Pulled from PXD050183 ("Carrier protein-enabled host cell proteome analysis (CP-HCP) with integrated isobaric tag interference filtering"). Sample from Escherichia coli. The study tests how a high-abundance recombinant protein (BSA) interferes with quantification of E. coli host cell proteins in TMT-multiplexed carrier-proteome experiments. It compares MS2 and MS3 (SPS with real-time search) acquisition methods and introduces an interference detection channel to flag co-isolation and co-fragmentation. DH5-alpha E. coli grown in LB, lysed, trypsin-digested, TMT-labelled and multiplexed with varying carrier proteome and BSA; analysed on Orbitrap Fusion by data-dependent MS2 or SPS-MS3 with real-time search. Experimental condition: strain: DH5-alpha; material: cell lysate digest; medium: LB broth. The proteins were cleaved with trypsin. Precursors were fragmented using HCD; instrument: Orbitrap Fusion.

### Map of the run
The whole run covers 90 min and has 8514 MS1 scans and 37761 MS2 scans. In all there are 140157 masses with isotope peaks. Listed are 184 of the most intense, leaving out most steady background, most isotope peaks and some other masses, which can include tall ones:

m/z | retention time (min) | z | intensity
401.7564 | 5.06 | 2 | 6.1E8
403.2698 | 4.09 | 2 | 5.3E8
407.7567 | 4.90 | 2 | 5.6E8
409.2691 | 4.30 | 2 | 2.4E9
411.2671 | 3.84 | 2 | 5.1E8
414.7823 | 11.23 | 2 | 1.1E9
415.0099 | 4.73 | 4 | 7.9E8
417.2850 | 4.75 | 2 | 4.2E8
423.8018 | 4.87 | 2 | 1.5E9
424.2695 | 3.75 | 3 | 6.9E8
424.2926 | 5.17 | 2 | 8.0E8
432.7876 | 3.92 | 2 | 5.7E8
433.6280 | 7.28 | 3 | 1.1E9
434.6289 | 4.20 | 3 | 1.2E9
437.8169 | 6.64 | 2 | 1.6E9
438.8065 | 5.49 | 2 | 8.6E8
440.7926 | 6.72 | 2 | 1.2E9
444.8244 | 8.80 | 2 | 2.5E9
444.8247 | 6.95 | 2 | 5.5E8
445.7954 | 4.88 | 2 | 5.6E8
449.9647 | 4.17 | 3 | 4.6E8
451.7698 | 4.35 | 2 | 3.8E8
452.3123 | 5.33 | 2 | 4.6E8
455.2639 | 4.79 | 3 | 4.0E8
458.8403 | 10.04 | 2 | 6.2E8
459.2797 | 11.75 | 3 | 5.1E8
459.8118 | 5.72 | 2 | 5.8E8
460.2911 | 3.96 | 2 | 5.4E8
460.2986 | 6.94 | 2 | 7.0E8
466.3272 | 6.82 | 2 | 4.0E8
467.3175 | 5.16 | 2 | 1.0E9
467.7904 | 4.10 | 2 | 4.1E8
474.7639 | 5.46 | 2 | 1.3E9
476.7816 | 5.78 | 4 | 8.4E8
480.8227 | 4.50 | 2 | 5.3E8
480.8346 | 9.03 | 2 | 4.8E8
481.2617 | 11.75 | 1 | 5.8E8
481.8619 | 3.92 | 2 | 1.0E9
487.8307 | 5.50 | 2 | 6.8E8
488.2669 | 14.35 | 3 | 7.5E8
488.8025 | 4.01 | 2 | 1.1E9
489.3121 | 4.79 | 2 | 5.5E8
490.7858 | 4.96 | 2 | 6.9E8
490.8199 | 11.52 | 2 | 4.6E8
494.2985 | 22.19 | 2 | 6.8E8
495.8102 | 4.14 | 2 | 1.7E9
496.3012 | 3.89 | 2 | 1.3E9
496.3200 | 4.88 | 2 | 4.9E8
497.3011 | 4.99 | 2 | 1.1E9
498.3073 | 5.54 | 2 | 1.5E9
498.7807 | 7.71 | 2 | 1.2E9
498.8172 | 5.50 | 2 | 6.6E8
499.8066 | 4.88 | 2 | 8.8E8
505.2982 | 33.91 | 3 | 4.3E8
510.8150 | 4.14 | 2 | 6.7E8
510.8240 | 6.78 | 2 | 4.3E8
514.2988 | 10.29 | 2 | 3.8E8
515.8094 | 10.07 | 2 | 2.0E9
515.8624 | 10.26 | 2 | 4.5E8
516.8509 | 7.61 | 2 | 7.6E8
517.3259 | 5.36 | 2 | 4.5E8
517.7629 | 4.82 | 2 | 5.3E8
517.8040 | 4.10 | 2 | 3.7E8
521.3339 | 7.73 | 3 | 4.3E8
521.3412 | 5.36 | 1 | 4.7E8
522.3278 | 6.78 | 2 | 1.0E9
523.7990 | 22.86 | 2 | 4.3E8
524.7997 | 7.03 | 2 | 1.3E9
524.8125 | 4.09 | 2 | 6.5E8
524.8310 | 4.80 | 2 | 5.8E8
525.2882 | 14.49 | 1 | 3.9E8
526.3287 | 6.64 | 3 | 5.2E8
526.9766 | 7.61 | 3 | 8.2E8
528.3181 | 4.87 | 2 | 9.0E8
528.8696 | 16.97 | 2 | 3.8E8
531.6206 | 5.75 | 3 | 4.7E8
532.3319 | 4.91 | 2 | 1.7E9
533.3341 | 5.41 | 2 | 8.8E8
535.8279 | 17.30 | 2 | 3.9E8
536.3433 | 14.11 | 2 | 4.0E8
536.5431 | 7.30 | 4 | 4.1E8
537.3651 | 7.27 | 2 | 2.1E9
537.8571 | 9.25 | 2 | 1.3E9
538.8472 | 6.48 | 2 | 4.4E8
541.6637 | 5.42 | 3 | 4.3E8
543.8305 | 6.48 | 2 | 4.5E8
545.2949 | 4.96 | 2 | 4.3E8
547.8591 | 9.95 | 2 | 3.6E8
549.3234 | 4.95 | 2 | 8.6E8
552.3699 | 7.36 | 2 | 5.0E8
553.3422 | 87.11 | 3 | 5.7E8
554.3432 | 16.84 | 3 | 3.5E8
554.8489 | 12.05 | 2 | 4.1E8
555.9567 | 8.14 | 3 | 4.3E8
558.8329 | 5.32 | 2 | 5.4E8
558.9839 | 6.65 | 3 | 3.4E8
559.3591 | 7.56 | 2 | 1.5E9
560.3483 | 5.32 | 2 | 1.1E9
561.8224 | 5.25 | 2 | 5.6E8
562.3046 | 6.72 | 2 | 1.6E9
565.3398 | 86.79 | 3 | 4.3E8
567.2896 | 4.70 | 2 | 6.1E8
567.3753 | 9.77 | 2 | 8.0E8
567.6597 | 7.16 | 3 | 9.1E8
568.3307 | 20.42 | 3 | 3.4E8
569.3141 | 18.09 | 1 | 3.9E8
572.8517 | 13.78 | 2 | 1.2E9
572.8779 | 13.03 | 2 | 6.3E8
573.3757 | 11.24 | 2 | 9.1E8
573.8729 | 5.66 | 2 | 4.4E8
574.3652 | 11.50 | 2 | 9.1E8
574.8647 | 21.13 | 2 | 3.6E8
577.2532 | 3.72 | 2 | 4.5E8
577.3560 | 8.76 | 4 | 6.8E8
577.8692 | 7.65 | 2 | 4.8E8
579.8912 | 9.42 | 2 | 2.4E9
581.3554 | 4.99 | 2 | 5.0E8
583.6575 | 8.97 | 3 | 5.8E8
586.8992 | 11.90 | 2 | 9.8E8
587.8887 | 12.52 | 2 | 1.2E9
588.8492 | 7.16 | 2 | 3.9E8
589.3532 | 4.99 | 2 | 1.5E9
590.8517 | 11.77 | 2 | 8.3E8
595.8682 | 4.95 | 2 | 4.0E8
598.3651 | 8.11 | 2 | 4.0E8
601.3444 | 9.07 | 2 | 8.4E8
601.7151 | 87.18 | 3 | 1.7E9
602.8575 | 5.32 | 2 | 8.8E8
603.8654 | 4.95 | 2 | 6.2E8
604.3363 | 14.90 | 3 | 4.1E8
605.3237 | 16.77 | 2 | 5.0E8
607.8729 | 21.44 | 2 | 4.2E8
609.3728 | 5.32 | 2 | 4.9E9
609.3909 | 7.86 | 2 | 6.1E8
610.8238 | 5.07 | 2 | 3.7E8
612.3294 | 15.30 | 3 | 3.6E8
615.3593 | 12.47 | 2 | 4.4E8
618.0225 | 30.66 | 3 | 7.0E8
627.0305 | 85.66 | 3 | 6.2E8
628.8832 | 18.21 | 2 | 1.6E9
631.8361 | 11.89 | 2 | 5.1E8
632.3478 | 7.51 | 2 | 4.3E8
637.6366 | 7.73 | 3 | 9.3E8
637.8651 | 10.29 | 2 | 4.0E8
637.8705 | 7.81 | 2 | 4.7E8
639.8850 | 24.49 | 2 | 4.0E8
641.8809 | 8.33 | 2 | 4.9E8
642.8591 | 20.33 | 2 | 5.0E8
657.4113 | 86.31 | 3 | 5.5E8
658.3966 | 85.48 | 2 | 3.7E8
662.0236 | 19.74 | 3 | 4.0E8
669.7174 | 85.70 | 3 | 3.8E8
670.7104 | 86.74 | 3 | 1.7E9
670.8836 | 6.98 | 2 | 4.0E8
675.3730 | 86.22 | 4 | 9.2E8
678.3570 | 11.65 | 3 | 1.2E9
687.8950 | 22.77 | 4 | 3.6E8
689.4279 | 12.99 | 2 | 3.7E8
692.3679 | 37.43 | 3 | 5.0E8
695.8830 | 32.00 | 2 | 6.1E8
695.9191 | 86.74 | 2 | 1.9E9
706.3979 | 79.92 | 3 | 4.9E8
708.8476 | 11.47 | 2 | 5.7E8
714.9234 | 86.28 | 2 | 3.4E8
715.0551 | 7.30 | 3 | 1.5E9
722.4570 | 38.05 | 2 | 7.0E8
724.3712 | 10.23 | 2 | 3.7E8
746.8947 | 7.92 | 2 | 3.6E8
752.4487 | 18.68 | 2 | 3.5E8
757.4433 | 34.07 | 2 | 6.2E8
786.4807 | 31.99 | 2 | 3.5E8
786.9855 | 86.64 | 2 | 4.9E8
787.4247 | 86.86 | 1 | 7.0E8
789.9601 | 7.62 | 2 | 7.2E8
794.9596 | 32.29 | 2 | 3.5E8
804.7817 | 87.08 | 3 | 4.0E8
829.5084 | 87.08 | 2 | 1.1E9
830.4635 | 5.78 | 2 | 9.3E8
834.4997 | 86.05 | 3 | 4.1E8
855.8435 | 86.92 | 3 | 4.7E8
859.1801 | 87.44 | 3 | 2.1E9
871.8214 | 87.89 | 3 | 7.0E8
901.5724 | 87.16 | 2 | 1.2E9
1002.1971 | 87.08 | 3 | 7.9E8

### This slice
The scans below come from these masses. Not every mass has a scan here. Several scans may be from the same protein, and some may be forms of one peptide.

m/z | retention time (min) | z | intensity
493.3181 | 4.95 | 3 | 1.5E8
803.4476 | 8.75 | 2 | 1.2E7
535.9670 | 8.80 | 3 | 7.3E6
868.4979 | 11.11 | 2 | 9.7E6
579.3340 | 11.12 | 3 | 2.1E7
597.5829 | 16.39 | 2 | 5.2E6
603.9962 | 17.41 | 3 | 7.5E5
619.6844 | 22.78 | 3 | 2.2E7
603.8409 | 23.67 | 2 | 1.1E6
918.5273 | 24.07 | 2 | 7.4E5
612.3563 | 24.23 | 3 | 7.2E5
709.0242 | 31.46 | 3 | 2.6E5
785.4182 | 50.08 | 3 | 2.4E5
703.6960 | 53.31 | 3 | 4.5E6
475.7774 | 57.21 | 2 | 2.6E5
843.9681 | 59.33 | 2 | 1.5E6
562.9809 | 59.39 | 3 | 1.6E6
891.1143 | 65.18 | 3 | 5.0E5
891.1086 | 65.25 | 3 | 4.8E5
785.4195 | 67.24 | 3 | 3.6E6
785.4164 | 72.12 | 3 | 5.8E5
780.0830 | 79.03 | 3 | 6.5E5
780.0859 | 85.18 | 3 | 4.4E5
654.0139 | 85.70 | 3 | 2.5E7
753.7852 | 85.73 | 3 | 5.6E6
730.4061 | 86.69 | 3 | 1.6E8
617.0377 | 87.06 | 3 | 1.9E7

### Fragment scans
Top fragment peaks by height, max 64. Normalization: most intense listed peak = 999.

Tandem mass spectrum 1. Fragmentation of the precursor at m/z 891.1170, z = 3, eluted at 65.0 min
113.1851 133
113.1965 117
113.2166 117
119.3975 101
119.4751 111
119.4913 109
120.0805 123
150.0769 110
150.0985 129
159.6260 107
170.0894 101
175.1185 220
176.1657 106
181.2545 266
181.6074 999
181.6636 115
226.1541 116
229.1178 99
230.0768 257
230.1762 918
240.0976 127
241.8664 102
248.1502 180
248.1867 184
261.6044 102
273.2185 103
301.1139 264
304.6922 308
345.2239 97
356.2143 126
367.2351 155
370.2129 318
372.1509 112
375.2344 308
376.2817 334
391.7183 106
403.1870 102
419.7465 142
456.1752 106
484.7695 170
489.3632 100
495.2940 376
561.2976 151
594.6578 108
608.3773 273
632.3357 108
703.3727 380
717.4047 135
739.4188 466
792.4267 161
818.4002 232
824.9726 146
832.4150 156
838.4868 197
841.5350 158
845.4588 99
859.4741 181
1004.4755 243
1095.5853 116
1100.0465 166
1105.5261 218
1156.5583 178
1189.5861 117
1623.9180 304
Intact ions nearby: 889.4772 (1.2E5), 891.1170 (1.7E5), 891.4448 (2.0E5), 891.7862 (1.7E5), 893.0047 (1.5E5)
Fragment matches: 175.1185 y1 | 248.1502 b2^2 | 304.6922 b3^2 | 367.2351 b1 | 370.2129 b4^2 | 375.2344 y3 | 419.7465 b5^2 | 495.2940 b2 | 561.2976 y5 | 608.3773 b3 | 632.3357 y6 | 703.3727 y7 | 739.4188 b4 | 818.4002 y8 | 838.4868 b5 | 1004.4755 y9 | 1095.5853 b7 | 1105.5261 y10
Top candidate: [TMT6plex]-HQLMVEQLDNETWDAAADTVR [99%]
Source protein: Co-chaperone protein HscB (hscB, P0A6M1)

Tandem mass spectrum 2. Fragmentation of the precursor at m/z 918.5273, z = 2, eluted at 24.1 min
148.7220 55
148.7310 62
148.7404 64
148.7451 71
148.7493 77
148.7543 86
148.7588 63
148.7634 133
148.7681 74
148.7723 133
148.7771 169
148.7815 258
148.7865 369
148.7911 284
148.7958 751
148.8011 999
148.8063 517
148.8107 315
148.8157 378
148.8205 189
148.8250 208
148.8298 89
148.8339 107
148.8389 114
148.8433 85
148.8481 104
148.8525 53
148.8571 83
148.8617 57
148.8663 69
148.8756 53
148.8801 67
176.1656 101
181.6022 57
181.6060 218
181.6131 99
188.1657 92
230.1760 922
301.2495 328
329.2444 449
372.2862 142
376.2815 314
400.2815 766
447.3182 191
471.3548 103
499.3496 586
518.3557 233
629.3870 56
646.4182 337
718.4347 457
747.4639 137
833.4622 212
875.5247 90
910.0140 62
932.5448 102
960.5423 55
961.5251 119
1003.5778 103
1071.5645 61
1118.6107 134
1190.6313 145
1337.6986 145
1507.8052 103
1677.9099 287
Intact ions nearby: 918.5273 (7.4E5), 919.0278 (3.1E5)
Fragment matches: 301.2495 a1 | 329.2444 b1 | 372.2862 a2 | 376.2815 y1 | 400.2815 b2 | 447.3182 y2 | 471.3548 a3 | 499.3496 b3 | 518.3557 y3 | 629.3870 y4-H2O | 646.4182 b4 | 718.4347 y5 | 747.4639 b5 | 833.4622 y6 | 875.5247 b6 | 910.0140 p-NH3^2 | 932.5448 b7 | 961.5251 y8 | 1003.5778 b8 | 1071.5645 y9-H2O | 1118.6107 b9 | 1190.6313 y10 | 1337.6986 y11 | 1507.8052 y13
Top candidate: [TMT6plex]-VAVFTQGAN[Deamidated]AEAAK[TMT6plex] [99%]
Source protein: Large ribosomal subunit protein uL1 (rplA, P0A7L2)

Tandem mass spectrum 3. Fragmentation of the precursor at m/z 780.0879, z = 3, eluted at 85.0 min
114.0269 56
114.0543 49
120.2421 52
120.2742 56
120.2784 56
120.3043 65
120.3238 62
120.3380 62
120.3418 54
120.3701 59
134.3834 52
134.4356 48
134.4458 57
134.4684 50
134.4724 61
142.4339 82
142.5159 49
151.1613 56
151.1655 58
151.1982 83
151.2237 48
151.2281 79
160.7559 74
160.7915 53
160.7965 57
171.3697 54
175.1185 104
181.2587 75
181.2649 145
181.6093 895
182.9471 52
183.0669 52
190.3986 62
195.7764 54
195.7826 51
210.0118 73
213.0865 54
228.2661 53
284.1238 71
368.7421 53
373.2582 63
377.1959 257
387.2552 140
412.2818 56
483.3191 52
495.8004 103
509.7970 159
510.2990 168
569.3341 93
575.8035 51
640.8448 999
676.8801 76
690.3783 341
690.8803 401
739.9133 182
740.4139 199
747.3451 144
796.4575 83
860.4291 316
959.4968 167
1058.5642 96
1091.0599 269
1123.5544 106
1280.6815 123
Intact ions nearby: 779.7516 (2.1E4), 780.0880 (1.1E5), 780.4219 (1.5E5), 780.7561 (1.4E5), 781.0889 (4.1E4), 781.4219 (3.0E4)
Fragment matches: 175.1185 y1 | 284.1238 int PDA | 377.1959 y3 | 387.2552 b3^2 | 509.7970 b5^2 | 510.2990 b5^2+i | 640.8448 b7^2 | 690.3783 b8^2 | 690.8803 b8^2+i | 739.9133 b9^2 | 740.4139 b9^2+i | 747.3451 y7 | 796.4575 b10^2 | 860.4291 y8 | 959.4968 y9 | 1058.5642 y10 | 1280.6815 b7
Top candidate: [TMT6plex]-K[TMT6plex]GEMNFDVVIASPDAMR [99%]
Source protein: Large ribosomal subunit protein uL1 (rplA, P0A7L2)

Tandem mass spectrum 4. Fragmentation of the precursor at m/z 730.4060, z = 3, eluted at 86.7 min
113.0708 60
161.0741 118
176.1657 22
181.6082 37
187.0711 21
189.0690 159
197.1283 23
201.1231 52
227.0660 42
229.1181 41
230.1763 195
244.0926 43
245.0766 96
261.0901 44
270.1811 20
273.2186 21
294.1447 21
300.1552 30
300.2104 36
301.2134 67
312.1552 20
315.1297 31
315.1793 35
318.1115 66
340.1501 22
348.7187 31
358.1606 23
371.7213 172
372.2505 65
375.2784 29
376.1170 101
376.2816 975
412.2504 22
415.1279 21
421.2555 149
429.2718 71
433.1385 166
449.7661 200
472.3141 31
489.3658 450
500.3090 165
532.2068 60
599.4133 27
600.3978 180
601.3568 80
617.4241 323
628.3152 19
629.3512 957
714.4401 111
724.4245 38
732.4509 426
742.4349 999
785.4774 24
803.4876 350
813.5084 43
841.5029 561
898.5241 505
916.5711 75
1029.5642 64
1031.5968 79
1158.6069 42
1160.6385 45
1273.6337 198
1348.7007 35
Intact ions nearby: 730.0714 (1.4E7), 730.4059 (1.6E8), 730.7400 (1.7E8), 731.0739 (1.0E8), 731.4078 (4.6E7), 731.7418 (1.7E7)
Fragment matches: 161.0741 int GM-CO | 187.0711 int AD | 189.0690 int GM | 201.1231 int DL-CO | 227.0660 int ED-H2O | 229.1181 int DL | 244.0926 int DQ | 245.0766 int ED | 261.0901 int ME | 270.1811 int LVG | 273.2186 a1 | 300.1552 int DLA | 301.2134 b1 | 315.1297 int ADQ | 318.1115 int GME | 340.1501 int EDL-H2O | 358.1606 int EDL | 372.2505 b2 | 376.1170 int MED | 376.2816 y1 | 429.2718 b3 | 433.1385 int GMED | 472.3141 a4 | 489.3658 y2 | 500.3090 b4 | 599.4133 y3-H2O | 600.3978 y3-NH3 | 601.3568 a5 | 617.4241 y3 | 629.3512 b5 | 714.4401 y4-H2O | 724.4245 b6-H2O | 732.4509 y4 | 742.4349 b6 | 785.4774 y5-H2O | 803.4876 y5 | 813.5084 a7 | 841.5029 b7 | 898.5241 b8 | 916.5711 y6 | 1029.5642 b9 | 1031.5968 y7 | 1158.6069 b10 | 1160.6385 y8 | 1273.6337 b11 | 1348.7007 y10
Top candidate: [TMT6plex]-AAGAELVGMEDLADQIK[TMT6plex] [99%]
Source protein: Large ribosomal subunit protein uL1 (rplA, P0A7L2)

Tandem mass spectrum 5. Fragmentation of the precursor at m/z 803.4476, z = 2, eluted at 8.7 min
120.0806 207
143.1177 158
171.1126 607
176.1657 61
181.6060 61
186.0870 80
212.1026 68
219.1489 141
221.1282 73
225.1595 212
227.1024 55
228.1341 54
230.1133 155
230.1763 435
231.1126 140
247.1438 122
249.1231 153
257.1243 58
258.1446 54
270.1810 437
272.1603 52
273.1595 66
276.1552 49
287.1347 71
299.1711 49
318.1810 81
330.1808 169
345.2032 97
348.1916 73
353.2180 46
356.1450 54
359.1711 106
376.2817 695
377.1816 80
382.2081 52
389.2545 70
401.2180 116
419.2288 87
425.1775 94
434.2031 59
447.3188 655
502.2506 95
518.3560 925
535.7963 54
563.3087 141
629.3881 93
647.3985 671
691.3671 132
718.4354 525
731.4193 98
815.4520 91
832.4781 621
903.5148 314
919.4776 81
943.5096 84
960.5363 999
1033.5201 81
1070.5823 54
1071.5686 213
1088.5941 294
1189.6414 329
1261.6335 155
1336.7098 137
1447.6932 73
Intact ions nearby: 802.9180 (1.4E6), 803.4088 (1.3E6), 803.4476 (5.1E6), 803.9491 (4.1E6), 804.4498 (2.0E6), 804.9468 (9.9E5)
Relative to scan 2, the neutral mass is about 230.16 Da lighter. Recurring here: that scan's y1, y2, y3 and y5.
Fragment matches: 120.0806 imm. F | 143.1177 a2 | 171.1126 b2 | 186.0870 int QG | 212.1026 int TQ-H2O | 219.1489 int VF-CO | 221.1282 int FT-CO | 230.1133 int TQ | 231.1126 int FT-H2O | 247.1438 int VF | 249.1231 int FT | 257.1243 int QGA | 270.1810 b3 | 287.1347 int TQG | 318.1810 int AVF | 330.1808 int VFT-H2O | 348.1916 int VFT | 359.1711 int FTQ-H2O | 376.2817 y1 | 377.1816 int FTQ | 419.2288 int AVFT | 434.2031 int FTQG | 447.3188 y2 | 518.3560 y3 | 535.7963 y9-H2O^2 | 629.3881 y4-H2O | 647.3985 y4 | 718.4354 y5 | 815.4520 y6-NH3 | 832.4781 y6 | 903.5148 y7 | 943.5096 y8-NH3 | 960.5363 y8 | 1070.5823 y9-H2O | 1071.5686 y9-NH3 | 1088.5941 y9 | 1189.6414 y10 | 1336.7098 y11
Top candidate: VAVFTQGANAEAAK[TMT6plex] [99%]
Source protein: Large ribosomal subunit protein uL1 (rplA, P0A7L2)

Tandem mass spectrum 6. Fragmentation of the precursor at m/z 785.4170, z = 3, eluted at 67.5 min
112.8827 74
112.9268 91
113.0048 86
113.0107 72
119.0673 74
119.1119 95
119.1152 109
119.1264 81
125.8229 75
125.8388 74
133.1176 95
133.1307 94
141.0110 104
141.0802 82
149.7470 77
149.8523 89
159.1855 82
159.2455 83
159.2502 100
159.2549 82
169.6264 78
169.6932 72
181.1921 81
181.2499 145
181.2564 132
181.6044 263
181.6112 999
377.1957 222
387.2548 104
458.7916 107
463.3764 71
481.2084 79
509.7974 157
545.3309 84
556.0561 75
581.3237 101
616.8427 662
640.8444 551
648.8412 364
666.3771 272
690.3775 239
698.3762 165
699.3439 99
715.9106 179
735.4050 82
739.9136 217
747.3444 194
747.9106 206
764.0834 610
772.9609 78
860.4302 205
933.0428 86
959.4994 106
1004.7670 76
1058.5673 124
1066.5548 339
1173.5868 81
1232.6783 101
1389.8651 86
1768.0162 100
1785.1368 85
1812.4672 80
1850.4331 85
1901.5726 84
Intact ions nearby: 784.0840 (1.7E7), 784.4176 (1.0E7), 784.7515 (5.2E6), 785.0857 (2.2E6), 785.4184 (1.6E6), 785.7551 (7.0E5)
Against scan 3, this peptide measures about 15.99 Da heavier. The peaks in common include scan 3's b3^2, y3, y7, y8, y9 and y10. Shifted by that mass, divided by the ion's charge: scan 3's b7^2 to 648.8412, b8^2 to 698.3762, b9^2 to 747.9106.
Fragment matches: 377.1957 y3 | 387.2548 b3^2 | 648.8412 b7^2 | 698.3762 b8^2 | 747.3444 y7 | 747.9106 b9^2 | 764.0834 p-CH4SO^3 | 860.4302 y8 | 959.4994 y9 | 1058.5673 y10 | 1173.5868 y11
Top candidate: [TMT6plex]-K[TMT6plex]GEM[Oxidation]NFDVVIASPDAMR [90%]
Source protein: Large ribosomal subunit protein uL1 (rplA, P0A7L2)

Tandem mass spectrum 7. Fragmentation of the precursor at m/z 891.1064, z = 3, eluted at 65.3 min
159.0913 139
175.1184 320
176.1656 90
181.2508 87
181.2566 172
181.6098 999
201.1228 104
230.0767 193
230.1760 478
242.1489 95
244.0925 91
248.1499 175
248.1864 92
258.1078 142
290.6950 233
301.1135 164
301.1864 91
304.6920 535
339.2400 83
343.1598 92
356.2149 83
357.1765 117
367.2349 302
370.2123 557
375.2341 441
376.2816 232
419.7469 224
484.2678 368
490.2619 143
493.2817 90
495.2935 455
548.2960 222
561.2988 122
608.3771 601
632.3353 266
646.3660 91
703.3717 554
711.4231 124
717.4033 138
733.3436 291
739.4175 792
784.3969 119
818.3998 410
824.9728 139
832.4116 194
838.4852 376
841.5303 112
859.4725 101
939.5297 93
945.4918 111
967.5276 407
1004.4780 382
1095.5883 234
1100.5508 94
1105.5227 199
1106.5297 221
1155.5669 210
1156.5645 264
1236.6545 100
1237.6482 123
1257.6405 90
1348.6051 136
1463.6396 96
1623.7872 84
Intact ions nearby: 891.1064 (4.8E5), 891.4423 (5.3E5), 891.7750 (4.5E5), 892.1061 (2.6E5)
The same precursor as scan 1 and at about the same time. Recurring here: that scan's y1, y3, y5, y6, y7, y8, y9 and y10.
Fragment matches: 159.0913 imm. W | 175.1184 y1 | 201.1228 int TV | 230.0767 int DN | 242.1489 int QL | 244.0925 int NE | 248.1499 b2^2 | 258.1078 int EQ | 304.6920 b3^2 | 339.2400 a1 | 343.1598 int LDN | 357.1765 int VEQ | 367.2349 b1 | 370.2123 b4^2 | 375.2341 y3 | 419.7469 b5^2 | 484.2678 b6^2 | 490.2619 y4 | 495.2935 b2 | 548.2960 b7^2 | 561.2988 y5 | 608.3771 b3 | 632.3353 y6 | 703.3717 y7 | 711.4231 a4 | 739.4175 b4 | 818.3998 y8 | 838.4852 b5 | 939.5297 a6 | 967.5276 b6 | 1004.4780 y9 | 1095.5883 b7 | 1105.5227 y10 | 1106.5297 y10+i | 1348.6051 y12 | 1463.6396 y13
Top candidate: [TMT6plex]-HQLMVEQLDNETWDAAADTVR [99%]
Source protein: Co-chaperone protein HscB (hscB, P0A6M1)

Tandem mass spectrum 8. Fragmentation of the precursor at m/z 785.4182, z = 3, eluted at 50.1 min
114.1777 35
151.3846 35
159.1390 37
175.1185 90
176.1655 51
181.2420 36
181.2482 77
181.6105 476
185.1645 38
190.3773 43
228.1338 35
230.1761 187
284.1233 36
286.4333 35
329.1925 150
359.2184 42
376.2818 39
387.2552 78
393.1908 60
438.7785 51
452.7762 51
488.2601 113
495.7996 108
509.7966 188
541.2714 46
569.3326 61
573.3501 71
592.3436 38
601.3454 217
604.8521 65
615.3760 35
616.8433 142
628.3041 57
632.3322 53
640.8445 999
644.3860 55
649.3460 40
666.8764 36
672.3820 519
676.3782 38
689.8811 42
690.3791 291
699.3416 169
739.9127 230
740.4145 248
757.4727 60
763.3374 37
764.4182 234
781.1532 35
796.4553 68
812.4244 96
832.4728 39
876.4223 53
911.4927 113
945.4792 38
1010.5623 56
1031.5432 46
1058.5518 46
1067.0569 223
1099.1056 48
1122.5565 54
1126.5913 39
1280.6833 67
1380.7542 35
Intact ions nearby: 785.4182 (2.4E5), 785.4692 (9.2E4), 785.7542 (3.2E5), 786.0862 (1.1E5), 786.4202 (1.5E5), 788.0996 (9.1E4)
Relative to scan 3, this peptide measures about 15.99 Da heavier. Recurring here: scan 3's b3^2, b5^2, b7, b7^2, b8^2, b9^2, b10^2 and y1. Shifted by that mass: scan 3's y3 to 393.1908, y7 to 763.3374, y8 to 876.4223.
Fragment matches: 175.1185 y1 | 387.2552 b3^2 | 393.1908 y3 | 452.7762 b4^2 | 488.2601 y9^2 | 509.7966 b5^2 | 632.3322 b7-NH3^2 | 640.8445 b7^2 | 690.3791 b8^2 | 739.9127 b9^2 | 740.4145 b9^2+i | 763.3374 y7 | 796.4553 b10^2 | 876.4223 y8 | 1280.6833 b7
Top candidate: [TMT6plex]-K[TMT6plex]GEMNFDVVIASPDAM[Oxidation]R [99%]
Source protein: Large ribosomal subunit protein uL1 (rplA, P0A7L2)

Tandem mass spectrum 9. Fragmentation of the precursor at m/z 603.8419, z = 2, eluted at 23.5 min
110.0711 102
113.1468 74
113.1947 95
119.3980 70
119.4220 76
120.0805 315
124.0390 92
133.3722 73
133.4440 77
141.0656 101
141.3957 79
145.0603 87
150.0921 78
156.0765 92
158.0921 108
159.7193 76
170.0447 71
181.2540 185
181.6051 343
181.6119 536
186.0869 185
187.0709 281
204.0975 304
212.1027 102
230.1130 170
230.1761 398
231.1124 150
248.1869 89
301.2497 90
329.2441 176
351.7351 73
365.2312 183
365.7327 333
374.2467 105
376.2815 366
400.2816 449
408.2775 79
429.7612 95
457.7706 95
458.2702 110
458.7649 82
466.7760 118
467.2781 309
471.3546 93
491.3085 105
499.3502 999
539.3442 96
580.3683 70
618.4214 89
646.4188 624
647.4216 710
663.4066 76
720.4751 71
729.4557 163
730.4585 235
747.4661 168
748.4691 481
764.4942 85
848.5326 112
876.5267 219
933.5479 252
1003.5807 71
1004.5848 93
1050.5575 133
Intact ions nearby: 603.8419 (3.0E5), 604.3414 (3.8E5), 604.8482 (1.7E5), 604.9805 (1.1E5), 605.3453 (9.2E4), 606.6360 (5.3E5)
Against scan 2, the neutral mass is about 629.37 Da lighter. Shared peaks include that scan's b1, b2, b3, b4, b5 and b8. Moved by the same mass: scan 2's y6 to 204.0975 (y2 here).
Fragment matches: 120.0805 imm. F | 187.0709 y2-NH3 | 204.0975 y2 | 301.2497 a1 | 329.2441 b1 | 400.2816 b2 | 471.3546 a3 | 499.3502 b3 | 618.4214 a4 | 646.4188 b4 | 729.4557 b5-H2O | 747.4661 b5 | 1003.5807 b8
Top candidate: [TMT6plex]-VAVFTQGANA [99%]
Source protein: Large ribosomal subunit protein uL1 (rplA, P0A7L2)

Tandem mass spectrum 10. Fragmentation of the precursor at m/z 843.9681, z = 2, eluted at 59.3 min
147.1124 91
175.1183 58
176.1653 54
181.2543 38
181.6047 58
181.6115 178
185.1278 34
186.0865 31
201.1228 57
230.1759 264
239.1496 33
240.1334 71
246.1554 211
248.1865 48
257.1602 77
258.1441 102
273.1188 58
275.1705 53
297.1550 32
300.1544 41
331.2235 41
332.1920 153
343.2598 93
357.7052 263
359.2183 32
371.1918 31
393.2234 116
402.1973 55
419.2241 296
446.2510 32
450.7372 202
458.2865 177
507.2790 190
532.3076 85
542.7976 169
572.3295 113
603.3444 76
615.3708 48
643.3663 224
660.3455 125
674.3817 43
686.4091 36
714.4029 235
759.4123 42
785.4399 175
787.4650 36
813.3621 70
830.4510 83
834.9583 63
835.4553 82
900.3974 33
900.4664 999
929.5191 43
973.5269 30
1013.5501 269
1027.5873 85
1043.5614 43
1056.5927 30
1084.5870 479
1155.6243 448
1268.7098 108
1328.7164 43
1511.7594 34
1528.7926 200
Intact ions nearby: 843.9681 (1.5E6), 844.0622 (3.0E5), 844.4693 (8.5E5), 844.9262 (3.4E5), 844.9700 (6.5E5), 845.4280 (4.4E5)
Fragment matches: 175.1183 y1 | 246.1554 y2 | 331.2235 a1 | 359.2183 b1 | 371.1918 y7-NH3^2 | 446.2510 b2 | 660.3455 b4 | 759.4123 b5 | 830.4510 b6 | 834.9583 p-H2O^2 | 835.4553 p-NH3^2 | 929.5191 b7 | 1027.5873 y10 | 1043.5614 b8 | 1328.7164 y13
Top candidate: [TMT6plex]-ESVDVAVNLGIDAR [90%]
Source protein: Large ribosomal subunit protein uL1 (rplA, P0A7L2)

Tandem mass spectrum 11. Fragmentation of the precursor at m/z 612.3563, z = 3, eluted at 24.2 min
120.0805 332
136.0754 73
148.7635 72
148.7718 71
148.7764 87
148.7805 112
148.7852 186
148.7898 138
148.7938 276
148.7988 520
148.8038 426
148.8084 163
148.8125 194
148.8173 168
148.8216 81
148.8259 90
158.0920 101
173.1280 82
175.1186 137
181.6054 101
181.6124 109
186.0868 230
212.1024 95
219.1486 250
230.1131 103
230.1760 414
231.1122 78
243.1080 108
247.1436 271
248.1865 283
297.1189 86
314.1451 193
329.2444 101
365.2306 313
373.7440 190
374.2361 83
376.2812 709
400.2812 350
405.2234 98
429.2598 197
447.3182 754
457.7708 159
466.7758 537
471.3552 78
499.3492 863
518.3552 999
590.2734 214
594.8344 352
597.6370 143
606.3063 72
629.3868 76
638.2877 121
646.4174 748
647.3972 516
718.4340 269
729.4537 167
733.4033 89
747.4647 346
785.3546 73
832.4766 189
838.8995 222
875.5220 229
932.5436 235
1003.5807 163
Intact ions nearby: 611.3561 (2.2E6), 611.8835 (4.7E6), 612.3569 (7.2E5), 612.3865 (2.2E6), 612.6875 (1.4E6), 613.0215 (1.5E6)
Compared with scan 5, this peptide measures about 229.17 Da heavier. The peaks in common include scan 5's y1, y2, y3, y4, y5 and y6. Shifted by that mass: that scan's b2 to 400.2812, b3 to 499.3492.
Fragment matches: 120.0805 imm. F | 158.0920 int QG-CO | 186.0868 int QG | 212.1024 int TQ-H2O | 219.1486 int VF-CO | 230.1131 int TQ | 247.1436 int VF | 329.2444 b1 | 376.2812 y1 | 400.2812 b2 | 447.3182 y2 | 471.3552 a3 | 499.3492 b3 | 518.3552 y3 | 629.3868 y4-H2O | 646.4174 b4 | 647.3972 y4 | 718.4340 y5 | 729.4537 b5-H2O | 747.4647 b5 | 832.4766 y6 | 875.5220 b6 | 932.5436 b7 | 1003.5807 b8
Top candidate: [TMT6plex]-VAVFTQGANAEAAK[TMT6plex] [99%]
Source protein: Large ribosomal subunit protein uL1 (rplA, P0A7L2)

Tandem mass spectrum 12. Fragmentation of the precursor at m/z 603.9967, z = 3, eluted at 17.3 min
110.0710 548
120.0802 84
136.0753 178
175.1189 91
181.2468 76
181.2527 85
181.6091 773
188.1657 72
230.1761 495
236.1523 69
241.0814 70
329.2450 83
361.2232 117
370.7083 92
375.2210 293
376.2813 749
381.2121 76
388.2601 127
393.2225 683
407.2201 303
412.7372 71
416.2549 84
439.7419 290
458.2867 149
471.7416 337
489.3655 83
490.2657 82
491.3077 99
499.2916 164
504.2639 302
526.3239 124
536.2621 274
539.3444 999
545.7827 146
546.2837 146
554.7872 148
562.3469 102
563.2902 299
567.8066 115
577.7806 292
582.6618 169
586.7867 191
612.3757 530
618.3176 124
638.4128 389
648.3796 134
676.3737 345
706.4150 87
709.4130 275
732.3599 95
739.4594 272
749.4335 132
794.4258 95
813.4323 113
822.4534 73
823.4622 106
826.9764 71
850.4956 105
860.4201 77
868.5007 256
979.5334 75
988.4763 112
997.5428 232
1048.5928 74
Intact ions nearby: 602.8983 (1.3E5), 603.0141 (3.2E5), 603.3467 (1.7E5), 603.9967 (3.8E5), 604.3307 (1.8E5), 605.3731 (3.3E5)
Fragment matches: 120.0802 imm. F | 329.2450 b1 | 376.2813 y1 | 458.2867 b2 | 491.3077 y2 | 562.3469 y3 | 618.3176 b3 | 709.4130 y4 | 732.3599 b4 | 860.4201 b5 | 988.4763 b6
Top candidate: [TMT6plex]-VEC[Carbamidomethyl]NQQIFADK[TMT6plex] [90%]
Source protein: Sensor histidine kinase HprS (hprS, P76339)

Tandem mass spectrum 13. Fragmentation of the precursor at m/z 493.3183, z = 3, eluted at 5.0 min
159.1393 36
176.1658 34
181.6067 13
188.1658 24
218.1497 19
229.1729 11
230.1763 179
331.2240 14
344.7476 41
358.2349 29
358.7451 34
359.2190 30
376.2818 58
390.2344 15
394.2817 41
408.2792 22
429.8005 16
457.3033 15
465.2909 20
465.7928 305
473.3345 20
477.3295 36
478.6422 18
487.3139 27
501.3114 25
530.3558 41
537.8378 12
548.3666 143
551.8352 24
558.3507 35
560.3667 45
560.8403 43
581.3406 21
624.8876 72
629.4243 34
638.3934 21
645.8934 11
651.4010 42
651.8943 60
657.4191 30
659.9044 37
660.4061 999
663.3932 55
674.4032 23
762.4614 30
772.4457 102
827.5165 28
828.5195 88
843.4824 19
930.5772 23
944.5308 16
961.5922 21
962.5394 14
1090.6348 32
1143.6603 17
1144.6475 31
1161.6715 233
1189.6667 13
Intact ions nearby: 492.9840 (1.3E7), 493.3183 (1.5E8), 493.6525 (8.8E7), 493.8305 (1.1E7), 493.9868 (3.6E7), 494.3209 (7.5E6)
Fragment matches: 331.2240 a1 | 358.7451 b2^2 | 359.2190 b1 | 376.2818 y1 | 408.2792 b3^2 | 465.7928 b4^2 | 477.3295 y2 | 487.3139 p-H2O^3 | 501.3114 b5^2 | 530.3558 y3-H2O | 548.3666 y3 | 551.8352 b6^2 | 560.3667 y6^2 | 663.3932 y4 | 762.4614 y5 | 930.5772 b4
Top candidate: [TMT6plex]-EK[TMT6plex]VDATK[TMT6plex] [99%]
Source protein: Large ribosomal subunit protein uL1 (rplA, P0A7L2)

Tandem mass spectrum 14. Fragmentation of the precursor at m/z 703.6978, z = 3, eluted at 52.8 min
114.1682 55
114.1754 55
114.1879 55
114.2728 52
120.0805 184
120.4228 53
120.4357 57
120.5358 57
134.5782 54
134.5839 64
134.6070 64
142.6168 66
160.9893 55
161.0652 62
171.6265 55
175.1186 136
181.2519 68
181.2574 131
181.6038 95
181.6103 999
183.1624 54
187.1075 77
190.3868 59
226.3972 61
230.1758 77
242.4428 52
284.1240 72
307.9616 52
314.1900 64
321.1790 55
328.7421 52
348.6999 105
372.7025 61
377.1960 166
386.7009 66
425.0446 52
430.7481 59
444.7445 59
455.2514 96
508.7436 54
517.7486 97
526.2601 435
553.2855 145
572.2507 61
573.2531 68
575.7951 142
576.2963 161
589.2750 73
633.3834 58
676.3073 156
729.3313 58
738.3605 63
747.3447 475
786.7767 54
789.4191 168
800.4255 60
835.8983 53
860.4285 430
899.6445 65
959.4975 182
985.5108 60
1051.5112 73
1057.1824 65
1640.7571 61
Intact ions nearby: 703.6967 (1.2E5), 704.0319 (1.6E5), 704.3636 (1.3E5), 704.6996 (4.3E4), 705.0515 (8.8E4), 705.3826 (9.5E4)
Compared with scan 3, the neutral mass is about 229.17 Da lighter. Recurring here: that scan's y1, y3, y7, y8 and y9. Shifted by that mass, divided by the ion's charge: that scan's b7 to 1051.5112, b7^2 to 526.2601, b8^2 to 575.7951.
Fragment matches: 120.0805 imm. F | 175.1186 y1 | 284.1240 int PDA | 377.1960 y3 | 517.7486 b7-NH3^2 | 526.2601 b7^2 | 572.2507 y5-NH3 | 575.7951 b8^2 | 576.2963 b8^2+i | 589.2750 y5 | 676.3073 y6 | 729.3313 y7-H2O | 747.3447 y7 | 789.4191 b5 | 800.4255 b13-H2O^2 | 860.4285 y8 | 959.4975 y9 | 1051.5112 b7
Top candidate: K[TMT6plex]GEMNFDVVIASPDAMR [85%]; or [TMT6plex]-KGEMNFDVVIASPDAMR [10%]
Source protein: Large ribosomal subunit protein uL1 (rplA, P0A7L2)

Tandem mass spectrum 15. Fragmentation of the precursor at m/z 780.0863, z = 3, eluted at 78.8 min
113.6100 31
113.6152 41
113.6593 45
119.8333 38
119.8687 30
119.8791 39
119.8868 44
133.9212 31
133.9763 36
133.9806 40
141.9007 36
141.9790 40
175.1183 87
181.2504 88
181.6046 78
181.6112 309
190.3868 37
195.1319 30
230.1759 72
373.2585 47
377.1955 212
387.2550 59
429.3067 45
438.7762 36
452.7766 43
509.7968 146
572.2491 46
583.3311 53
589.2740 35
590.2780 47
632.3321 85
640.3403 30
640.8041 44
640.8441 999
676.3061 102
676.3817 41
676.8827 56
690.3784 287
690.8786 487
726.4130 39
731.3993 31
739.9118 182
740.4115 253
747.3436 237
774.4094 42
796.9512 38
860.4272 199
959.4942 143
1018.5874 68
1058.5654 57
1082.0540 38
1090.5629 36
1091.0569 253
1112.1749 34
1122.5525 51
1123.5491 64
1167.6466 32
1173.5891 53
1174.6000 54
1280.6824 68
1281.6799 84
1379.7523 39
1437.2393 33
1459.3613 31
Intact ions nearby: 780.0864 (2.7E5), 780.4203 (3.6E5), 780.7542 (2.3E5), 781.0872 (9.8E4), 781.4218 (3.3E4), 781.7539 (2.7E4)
The same precursor as scan 3, but 6 min earlier. The peaks in common include scan 3's b8^2, b9^2, y1, y3, y7, y8, y9 and y10.
Fragment matches: 175.1183 y1 | 377.1955 y3 | 387.2550 b3^2 | 452.7766 b4^2 | 509.7968 b5^2 | 572.2491 y5-NH3 | 583.3311 b6^2 | 589.2740 y5 | 632.3321 b7-NH3^2 | 640.8441 b7^2 | 676.3061 y6 | 690.3784 b8^2 | 731.3993 b9-NH3^2 | 739.9118 b9^2 | 740.4115 b9^2+i | 747.3436 y7 | 774.4094 p-NH3^3 | 860.4272 y8 | 959.4942 y9 | 1018.5874 b5 | 1058.5654 y10 | 1173.5891 y11 | 1174.6000 y11+i | 1280.6824 b7 | 1281.6799 b7+i | 1379.7523 b8
Top candidate: [TMT6plex]-K[TMT6plex]GEMNFDVVIASPDAMR [99%]
Source protein: Large ribosomal subunit protein uL1 (rplA, P0A7L2)

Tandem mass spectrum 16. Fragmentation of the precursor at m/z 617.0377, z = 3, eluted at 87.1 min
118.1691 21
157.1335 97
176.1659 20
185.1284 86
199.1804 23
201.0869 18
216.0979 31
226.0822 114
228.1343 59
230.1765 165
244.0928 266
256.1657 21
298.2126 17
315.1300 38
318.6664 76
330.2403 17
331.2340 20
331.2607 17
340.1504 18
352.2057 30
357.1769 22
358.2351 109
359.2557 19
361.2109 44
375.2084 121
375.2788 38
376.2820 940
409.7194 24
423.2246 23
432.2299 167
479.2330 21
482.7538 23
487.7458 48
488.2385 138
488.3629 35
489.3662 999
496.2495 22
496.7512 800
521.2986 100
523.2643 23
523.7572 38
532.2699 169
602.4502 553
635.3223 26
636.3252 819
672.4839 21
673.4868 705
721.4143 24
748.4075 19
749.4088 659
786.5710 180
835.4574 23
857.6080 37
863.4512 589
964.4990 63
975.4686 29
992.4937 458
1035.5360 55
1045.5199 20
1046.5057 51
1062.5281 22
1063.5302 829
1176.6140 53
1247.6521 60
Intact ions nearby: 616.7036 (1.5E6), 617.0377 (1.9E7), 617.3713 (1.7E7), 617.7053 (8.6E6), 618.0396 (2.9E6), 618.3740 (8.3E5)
Fragment matches: 157.1335 int AI-CO | 185.1284 int AI | 201.0869 int EA | 216.0979 int NE-CO | 226.0822 int NE-H2O | 228.1343 int IN | 244.0928 int NE | 256.1657 int AIA | 298.2126 int IAL | 315.1300 int NEA | 330.2403 a1 | 357.1769 int INE | 358.2351 b1 | 359.2557 y1-NH3 | 376.2820 y1 | 489.3662 y2 | 521.2986 b2 | 602.4502 y3 | 636.3252 b3 | 673.4868 y4 | 721.4143 a4 | 749.4088 b4 | 786.5710 y5 | 835.4574 a5 | 857.6080 y6 | 863.4512 b5 | 964.4990 a6 | 975.4686 b6-NH3 | 992.4937 b6 | 1035.5360 a7 | 1045.5199 b7-H2O | 1046.5057 b7-NH3 | 1063.5302 b7 | 1176.6140 b8 | 1247.6521 b9
Top candidate: [TMT6plex]-QYDINEAIALLK[TMT6plex] [99%]
Source protein: Large ribosomal subunit protein uL1 (rplA, P0A7L2)

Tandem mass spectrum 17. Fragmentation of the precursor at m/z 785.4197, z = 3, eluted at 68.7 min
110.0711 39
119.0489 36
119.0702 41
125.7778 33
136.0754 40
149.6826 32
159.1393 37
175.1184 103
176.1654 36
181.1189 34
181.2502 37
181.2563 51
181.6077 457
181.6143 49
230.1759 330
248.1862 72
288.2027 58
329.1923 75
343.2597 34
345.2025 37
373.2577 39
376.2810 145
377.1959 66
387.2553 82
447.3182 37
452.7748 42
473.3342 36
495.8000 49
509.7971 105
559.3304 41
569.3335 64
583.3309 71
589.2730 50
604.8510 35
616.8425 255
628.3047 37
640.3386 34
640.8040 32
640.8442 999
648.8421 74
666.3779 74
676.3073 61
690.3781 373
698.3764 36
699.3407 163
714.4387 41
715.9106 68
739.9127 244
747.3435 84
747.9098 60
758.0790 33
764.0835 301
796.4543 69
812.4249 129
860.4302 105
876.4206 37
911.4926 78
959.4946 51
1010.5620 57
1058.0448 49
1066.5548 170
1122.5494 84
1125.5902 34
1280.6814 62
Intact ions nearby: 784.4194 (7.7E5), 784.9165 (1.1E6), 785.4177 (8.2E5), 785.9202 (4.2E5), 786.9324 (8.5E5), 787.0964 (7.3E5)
Same precursor as scan 8, but 19 min later. Recurring here: scan 8's b5^2, b7, b7^2, b8^2, b9^2, b10^2, y1 and y8.
Fragment matches: 175.1184 y1 | 387.2553 b3^2 | 452.7748 b4^2 | 509.7971 b5^2 | 583.3309 b6^2 | 640.8442 b7^2 | 690.3781 b8^2 | 739.9127 b9^2 | 764.0835 p-CH4SO^3 | 796.4543 b10^2 | 876.4206 y8 | 1280.6814 b7
Top candidate: [TMT6plex]-K[TMT6plex]GEMNFDVVIASPDAM[Oxidation]R [90%]; or [TMT6plex]-K[TMT6plex]GEM[Oxidation]NFDVVIASPDAMR [5%]
Source protein: Large ribosomal subunit protein uL1 (rplA, P0A7L2)

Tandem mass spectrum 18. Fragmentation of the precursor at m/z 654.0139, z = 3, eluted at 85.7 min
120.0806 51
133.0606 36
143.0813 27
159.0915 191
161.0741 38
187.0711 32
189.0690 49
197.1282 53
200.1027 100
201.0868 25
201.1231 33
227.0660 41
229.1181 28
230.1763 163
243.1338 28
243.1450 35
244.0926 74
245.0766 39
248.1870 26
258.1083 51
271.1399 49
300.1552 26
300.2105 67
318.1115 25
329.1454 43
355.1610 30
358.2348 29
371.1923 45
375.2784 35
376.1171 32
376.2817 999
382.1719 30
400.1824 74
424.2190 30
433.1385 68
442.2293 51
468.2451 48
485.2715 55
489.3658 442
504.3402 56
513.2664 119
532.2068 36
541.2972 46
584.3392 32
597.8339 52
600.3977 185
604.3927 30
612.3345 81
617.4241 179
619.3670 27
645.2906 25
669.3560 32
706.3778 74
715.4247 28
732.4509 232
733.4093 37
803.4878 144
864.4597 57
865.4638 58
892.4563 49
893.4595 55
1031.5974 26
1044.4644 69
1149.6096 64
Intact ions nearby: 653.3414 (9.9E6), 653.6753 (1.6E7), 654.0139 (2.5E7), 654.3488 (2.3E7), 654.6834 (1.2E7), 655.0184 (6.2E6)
Compared with scan 4, this peptide measures about 229.18 Da lighter. The peaks in common include that scan's y3, y4, y5 and y7. Shifted by that mass: that scan's b4 to 271.1399, b5 to 400.1824, b6 to 513.2664, b7 to 612.3345, b8 to 669.3560.
Fragment matches: 143.0813 b2 | 161.0741 int GM-CO | 187.0711 int AD | 189.0690 int GM | 200.1027 b3 | 201.0868 int AE | 201.1231 int DL-CO | 227.0660 int ED-H2O | 229.1181 int DL | 243.1338 int EL | 243.1450 a4 | 244.0926 int DQ | 245.0766 int ED | 258.1083 int GAE | 271.1399 b4 | 300.1552 int DLA | 318.1115 int GME | 329.1454 int AGAE | 371.1923 int GAEL | 376.1171 int MED | 382.1719 b5-H2O | 400.1824 b5 | 433.1385 int GMED | 485.2715 a6 | 513.2664 b6 | 584.3392 a7 | 600.3977 y3-NH3 | 612.3345 b7 | 617.4241 y3 | 669.3560 b8 | 715.4247 y4-NH3 | 732.4509 y4 | 803.4878 y5 | 1031.5974 y7 | 1044.4644 b11
Top candidate: AAGAELVGMEDLADQIK[TMT6plex] [99%]
Source protein: Large ribosomal subunit protein uL1 (rplA, P0A7L2)

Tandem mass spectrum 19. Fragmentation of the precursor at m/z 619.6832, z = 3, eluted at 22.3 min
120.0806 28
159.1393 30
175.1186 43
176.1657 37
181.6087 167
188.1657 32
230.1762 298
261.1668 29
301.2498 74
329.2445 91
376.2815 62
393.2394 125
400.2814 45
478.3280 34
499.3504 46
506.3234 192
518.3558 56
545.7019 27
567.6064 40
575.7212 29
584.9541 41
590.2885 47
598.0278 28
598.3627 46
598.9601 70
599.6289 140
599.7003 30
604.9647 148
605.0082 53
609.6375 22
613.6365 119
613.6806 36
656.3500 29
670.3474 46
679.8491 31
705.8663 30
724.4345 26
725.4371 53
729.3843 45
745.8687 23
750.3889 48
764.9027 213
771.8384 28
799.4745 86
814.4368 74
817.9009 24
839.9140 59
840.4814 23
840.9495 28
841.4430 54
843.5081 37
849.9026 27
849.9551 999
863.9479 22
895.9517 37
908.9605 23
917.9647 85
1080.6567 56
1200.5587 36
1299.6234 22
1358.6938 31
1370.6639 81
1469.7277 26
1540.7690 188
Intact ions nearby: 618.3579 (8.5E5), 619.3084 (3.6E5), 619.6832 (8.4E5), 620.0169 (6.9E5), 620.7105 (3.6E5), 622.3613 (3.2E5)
Fragment matches: 120.0806 imm. F | 301.2498 a1 | 329.2445 b1 | 376.2815 y1 | 400.2814 b2 | 499.3504 b3 | 518.3558 y3 | 613.6806 p-H2O^3 | 679.8491 y11^2 | 729.3843 y12^2 | 764.9027 y13^2 | 1358.6938 y11
Top candidate: [TMT6plex]-VAVFTQGANAEAAK[TMT6plex] plus a sodium ion in place of a proton (+21.982 Da), site not determined [35%]
Source protein: Large ribosomal subunit protein uL1 (rplA, P0A7L2), if the peptide is right

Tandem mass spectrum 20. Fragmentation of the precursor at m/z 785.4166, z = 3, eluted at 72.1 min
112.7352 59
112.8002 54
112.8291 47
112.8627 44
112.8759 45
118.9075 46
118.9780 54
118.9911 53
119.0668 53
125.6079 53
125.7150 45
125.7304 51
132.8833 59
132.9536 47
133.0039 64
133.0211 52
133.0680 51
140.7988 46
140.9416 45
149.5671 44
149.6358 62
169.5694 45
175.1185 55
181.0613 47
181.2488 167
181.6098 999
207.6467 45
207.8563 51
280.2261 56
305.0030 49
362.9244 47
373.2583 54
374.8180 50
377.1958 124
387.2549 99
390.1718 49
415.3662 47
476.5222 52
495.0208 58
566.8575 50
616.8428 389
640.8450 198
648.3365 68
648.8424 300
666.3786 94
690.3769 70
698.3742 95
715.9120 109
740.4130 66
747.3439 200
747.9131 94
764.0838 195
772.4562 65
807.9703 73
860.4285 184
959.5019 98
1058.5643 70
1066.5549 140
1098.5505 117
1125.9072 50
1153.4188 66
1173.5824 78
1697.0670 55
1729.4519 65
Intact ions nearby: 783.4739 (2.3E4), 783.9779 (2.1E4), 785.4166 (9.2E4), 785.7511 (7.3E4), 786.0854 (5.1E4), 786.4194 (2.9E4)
Same precursor as scan 6, but 5 min later. Shared peaks include scan 6's b8^2, b9^2, y3, y7, y8, y9, y10 and y11.
Fragment matches: 175.1185 y1 | 377.1958 y3 | 387.2549 b3^2 | 648.8424 b7^2 | 698.3742 b8^2 | 747.3439 y7 | 747.9131 b9^2 | 764.0838 p-CH4SO^3 | 860.4285 y8 | 959.5019 y9 | 1058.5643 y10 | 1173.5824 y11
Top candidate: [TMT6plex]-K[TMT6plex]GEM[Oxidation]NFDVVIASPDAMR [99%]
Source protein: Large ribosomal subunit protein uL1 (rplA, P0A7L2)

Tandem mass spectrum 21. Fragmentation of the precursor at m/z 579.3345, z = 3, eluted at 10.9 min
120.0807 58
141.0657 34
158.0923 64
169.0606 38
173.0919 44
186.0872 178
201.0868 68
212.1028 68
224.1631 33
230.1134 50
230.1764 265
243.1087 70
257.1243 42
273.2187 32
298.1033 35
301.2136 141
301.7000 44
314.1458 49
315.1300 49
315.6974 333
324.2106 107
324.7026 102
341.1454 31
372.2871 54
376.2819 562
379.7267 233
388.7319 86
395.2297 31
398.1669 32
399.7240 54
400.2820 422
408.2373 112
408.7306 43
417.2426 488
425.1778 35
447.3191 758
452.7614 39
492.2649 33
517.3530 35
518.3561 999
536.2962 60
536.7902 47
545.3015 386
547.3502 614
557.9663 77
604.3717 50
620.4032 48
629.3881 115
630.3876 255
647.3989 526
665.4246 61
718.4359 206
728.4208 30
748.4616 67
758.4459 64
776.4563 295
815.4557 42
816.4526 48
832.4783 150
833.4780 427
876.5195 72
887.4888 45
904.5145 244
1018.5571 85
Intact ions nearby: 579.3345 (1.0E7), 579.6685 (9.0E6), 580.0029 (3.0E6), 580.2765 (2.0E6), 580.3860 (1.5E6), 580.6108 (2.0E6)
Against scan 11, this peptide measures about 99.07 Da lighter. Shared peaks include scan 11's y1, y2, y3, y4, y5 and y6. Moved by the same mass: scan 11's b2 to 301.2136 (b1 here), b3 to 400.2820 (b2 here), b4 to 547.3502 (b3 here), b6 to 776.4563 (b5 here), b7 to 833.4780 (b6 here).
Fragment matches: 120.0807 imm. F | 158.0923 int QG-CO | 173.0919 int AE-CO | 186.0872 int QG | 201.0868 int AE | 212.1028 int TQ-H2O | 224.1631 y2^2 | 230.1134 int TQ | 273.2187 a1 | 301.2136 b1 | 372.2871 a2 | 376.2819 y1 | 400.2820 b2 | 408.2373 y6-NH3^2 | 447.3191 y2 | 518.3561 y3 | 536.2962 y9-NH3^2 | 547.3502 b3 | 629.3881 y4-H2O | 630.3876 b4-H2O | 647.3989 y4 | 718.4359 y5 | 748.4616 a5 | 758.4459 b5-H2O | 776.4563 b5 | 815.4557 b6-H2O | 816.4526 b6-NH3 | 832.4783 y6 | 833.4780 b6 | 876.5195 a7 | 887.4888 b7-NH3 | 904.5145 b7 | 1018.5571 b8
Top candidate: [TMT6plex]-AVFTQGANAEAAK[TMT6plex] [99%]
Source protein: Large ribosomal subunit protein uL1 (rplA, P0A7L2)

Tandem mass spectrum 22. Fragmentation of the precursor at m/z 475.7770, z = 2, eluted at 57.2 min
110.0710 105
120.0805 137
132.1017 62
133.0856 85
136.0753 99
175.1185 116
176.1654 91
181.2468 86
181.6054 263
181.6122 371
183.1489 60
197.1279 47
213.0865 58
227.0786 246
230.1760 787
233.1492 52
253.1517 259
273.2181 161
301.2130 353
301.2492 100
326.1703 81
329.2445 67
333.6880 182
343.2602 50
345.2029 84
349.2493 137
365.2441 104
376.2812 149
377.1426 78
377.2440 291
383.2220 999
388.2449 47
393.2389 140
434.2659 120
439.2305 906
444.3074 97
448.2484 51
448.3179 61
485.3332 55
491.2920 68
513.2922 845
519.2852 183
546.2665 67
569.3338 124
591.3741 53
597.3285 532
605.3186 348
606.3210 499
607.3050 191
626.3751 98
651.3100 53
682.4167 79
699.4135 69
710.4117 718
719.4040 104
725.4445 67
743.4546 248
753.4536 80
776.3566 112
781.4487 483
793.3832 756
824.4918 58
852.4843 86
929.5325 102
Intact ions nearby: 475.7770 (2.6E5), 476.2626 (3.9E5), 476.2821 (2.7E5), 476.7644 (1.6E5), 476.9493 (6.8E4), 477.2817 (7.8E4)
Fragment matches: none
Top candidate: none found

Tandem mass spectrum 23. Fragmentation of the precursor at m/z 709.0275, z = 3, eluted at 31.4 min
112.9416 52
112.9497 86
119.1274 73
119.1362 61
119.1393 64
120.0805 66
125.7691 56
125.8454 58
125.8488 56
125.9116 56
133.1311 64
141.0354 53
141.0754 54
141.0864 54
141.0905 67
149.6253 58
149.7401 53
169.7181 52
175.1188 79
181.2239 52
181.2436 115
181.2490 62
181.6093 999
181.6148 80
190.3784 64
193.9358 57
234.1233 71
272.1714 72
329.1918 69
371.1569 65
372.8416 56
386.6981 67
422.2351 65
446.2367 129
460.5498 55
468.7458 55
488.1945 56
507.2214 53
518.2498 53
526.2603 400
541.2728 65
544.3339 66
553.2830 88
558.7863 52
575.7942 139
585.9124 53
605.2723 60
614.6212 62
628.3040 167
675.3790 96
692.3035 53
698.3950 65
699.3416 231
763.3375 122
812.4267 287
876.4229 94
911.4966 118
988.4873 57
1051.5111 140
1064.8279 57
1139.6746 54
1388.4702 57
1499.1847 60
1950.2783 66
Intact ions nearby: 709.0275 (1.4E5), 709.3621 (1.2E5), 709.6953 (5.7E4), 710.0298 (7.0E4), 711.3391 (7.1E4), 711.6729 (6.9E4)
Against scan 8, this peptide measures about 229.17 Da lighter. Shared peaks include that scan's y1, y7 and y8. Shifted by that mass, divided by the ion's charge: that scan's b7 to 1051.5111, b7^2 to 526.2603, b8^2 to 575.7942.
Fragment matches: 120.0805 imm. F | 175.1188 y1 | 329.1918 y3-CH4SO | 371.1569 int ASPD | 386.6981 b5-NH3^2 | 468.7458 b6^2 | 526.2603 b7^2 | 541.2728 y5-CH4SO | 544.3339 b3 | 575.7942 b8^2 | 605.2723 y5 | 628.3040 y6-CH4SO | 675.3790 b4 | 692.3035 y6 | 699.3416 y7-CH4SO | 763.3375 y7 | 812.4267 y8-CH4SO | 876.4229 y8 | 911.4966 y9-CH4SO | 1051.5111 b7
Top candidate: K[TMT6plex]GEMNFDVVIASPDAM[Oxidation]R [85%]; or [TMT6plex]-KGEMNFDVVIASPDAM[Oxidation]R [10%]
Source protein: Large ribosomal subunit protein uL1 (rplA, P0A7L2)

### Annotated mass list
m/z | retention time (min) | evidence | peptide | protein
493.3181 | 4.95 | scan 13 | [TMT6plex]-EK[TMT6plex]VDATK[TMT6plex] | rplA
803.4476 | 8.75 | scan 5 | VAVFTQGANAEAAK[TMT6plex] | rplA
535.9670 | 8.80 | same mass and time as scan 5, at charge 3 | VAVFTQGANAEAAK[TMT6plex] | rplA
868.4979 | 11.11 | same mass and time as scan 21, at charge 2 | [TMT6plex]-AVFTQGANAEAAK[TMT6plex] | rplA
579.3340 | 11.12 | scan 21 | [TMT6plex]-AVFTQGANAEAAK[TMT6plex] | rplA
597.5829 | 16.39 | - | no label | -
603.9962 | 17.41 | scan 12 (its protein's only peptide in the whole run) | [TMT6plex]-VEC[Carbamidomethyl]NQQIFADK[TMT6plex] | hprS (rests on one peptide)
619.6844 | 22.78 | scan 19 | [TMT6plex]-VAVFTQGANAEAAK[TMT6plex] and a sodium ion in place of a proton (+21.982 Da), position not fixed by the fragments (only a guess) | rplA, if the peptide is right
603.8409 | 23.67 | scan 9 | [TMT6plex]-VAVFTQGANA | rplA
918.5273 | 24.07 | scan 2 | [TMT6plex]-VAVFTQGAN[Deamidated]AEAAK[TMT6plex] | rplA
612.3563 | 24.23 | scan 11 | [TMT6plex]-VAVFTQGANAEAAK[TMT6plex] | rplA
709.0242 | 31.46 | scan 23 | K[TMT6plex]GEMNFDVVIASPDAM[Oxidation]R (site uncertain) | rplA
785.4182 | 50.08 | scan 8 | [TMT6plex]-K[TMT6plex]GEMNFDVVIASPDAM[Oxidation]R | rplA
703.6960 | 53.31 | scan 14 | K[TMT6plex]GEMNFDVVIASPDAMR (site uncertain) | rplA
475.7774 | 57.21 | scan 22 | no label | -
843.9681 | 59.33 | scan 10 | [TMT6plex]-ESVDVAVNLGIDAR | rplA
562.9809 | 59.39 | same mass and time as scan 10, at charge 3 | [TMT6plex]-ESVDVAVNLGIDAR | rplA
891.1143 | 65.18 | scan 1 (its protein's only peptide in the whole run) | [TMT6plex]-HQLMVEQLDNETWDAAADTVR | hscB (rests on one peptide)
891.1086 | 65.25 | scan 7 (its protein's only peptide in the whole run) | [TMT6plex]-HQLMVEQLDNETWDAAADTVR | hscB (rests on one peptide)
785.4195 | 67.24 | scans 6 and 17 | [TMT6plex]-K[TMT6plex]GEMNFDVVIASPDAM[Oxidation]R (site uncertain) | rplA
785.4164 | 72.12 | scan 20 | [TMT6plex]-K[TMT6plex]GEM[Oxidation]NFDVVIASPDAMR | rplA
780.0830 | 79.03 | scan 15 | [TMT6plex]-K[TMT6plex]GEMNFDVVIASPDAMR | rplA
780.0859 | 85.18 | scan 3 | [TMT6plex]-K[TMT6plex]GEMNFDVVIASPDAMR | rplA
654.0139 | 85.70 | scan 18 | AAGAELVGMEDLADQIK[TMT6plex] | rplA
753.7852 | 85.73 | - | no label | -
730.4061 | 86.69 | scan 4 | [TMT6plex]-AAGAELVGMEDLADQIK[TMT6plex] | rplA
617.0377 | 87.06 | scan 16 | [TMT6plex]-QYDINEAIALLK[TMT6plex] | rplA

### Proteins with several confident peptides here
- Scans 2, 3, 4, 5, 6, 8, 9, 10, 11, 13, 14, 15, 16, 17, 18, 20, 21 and 23: 8 peptides of Large ribosomal subunit protein uL1 (rplA, P0A7L2). These scans cover residues 13-31, 40-53 and 75-122 of its 234 residues. Scan 19 may belong here too.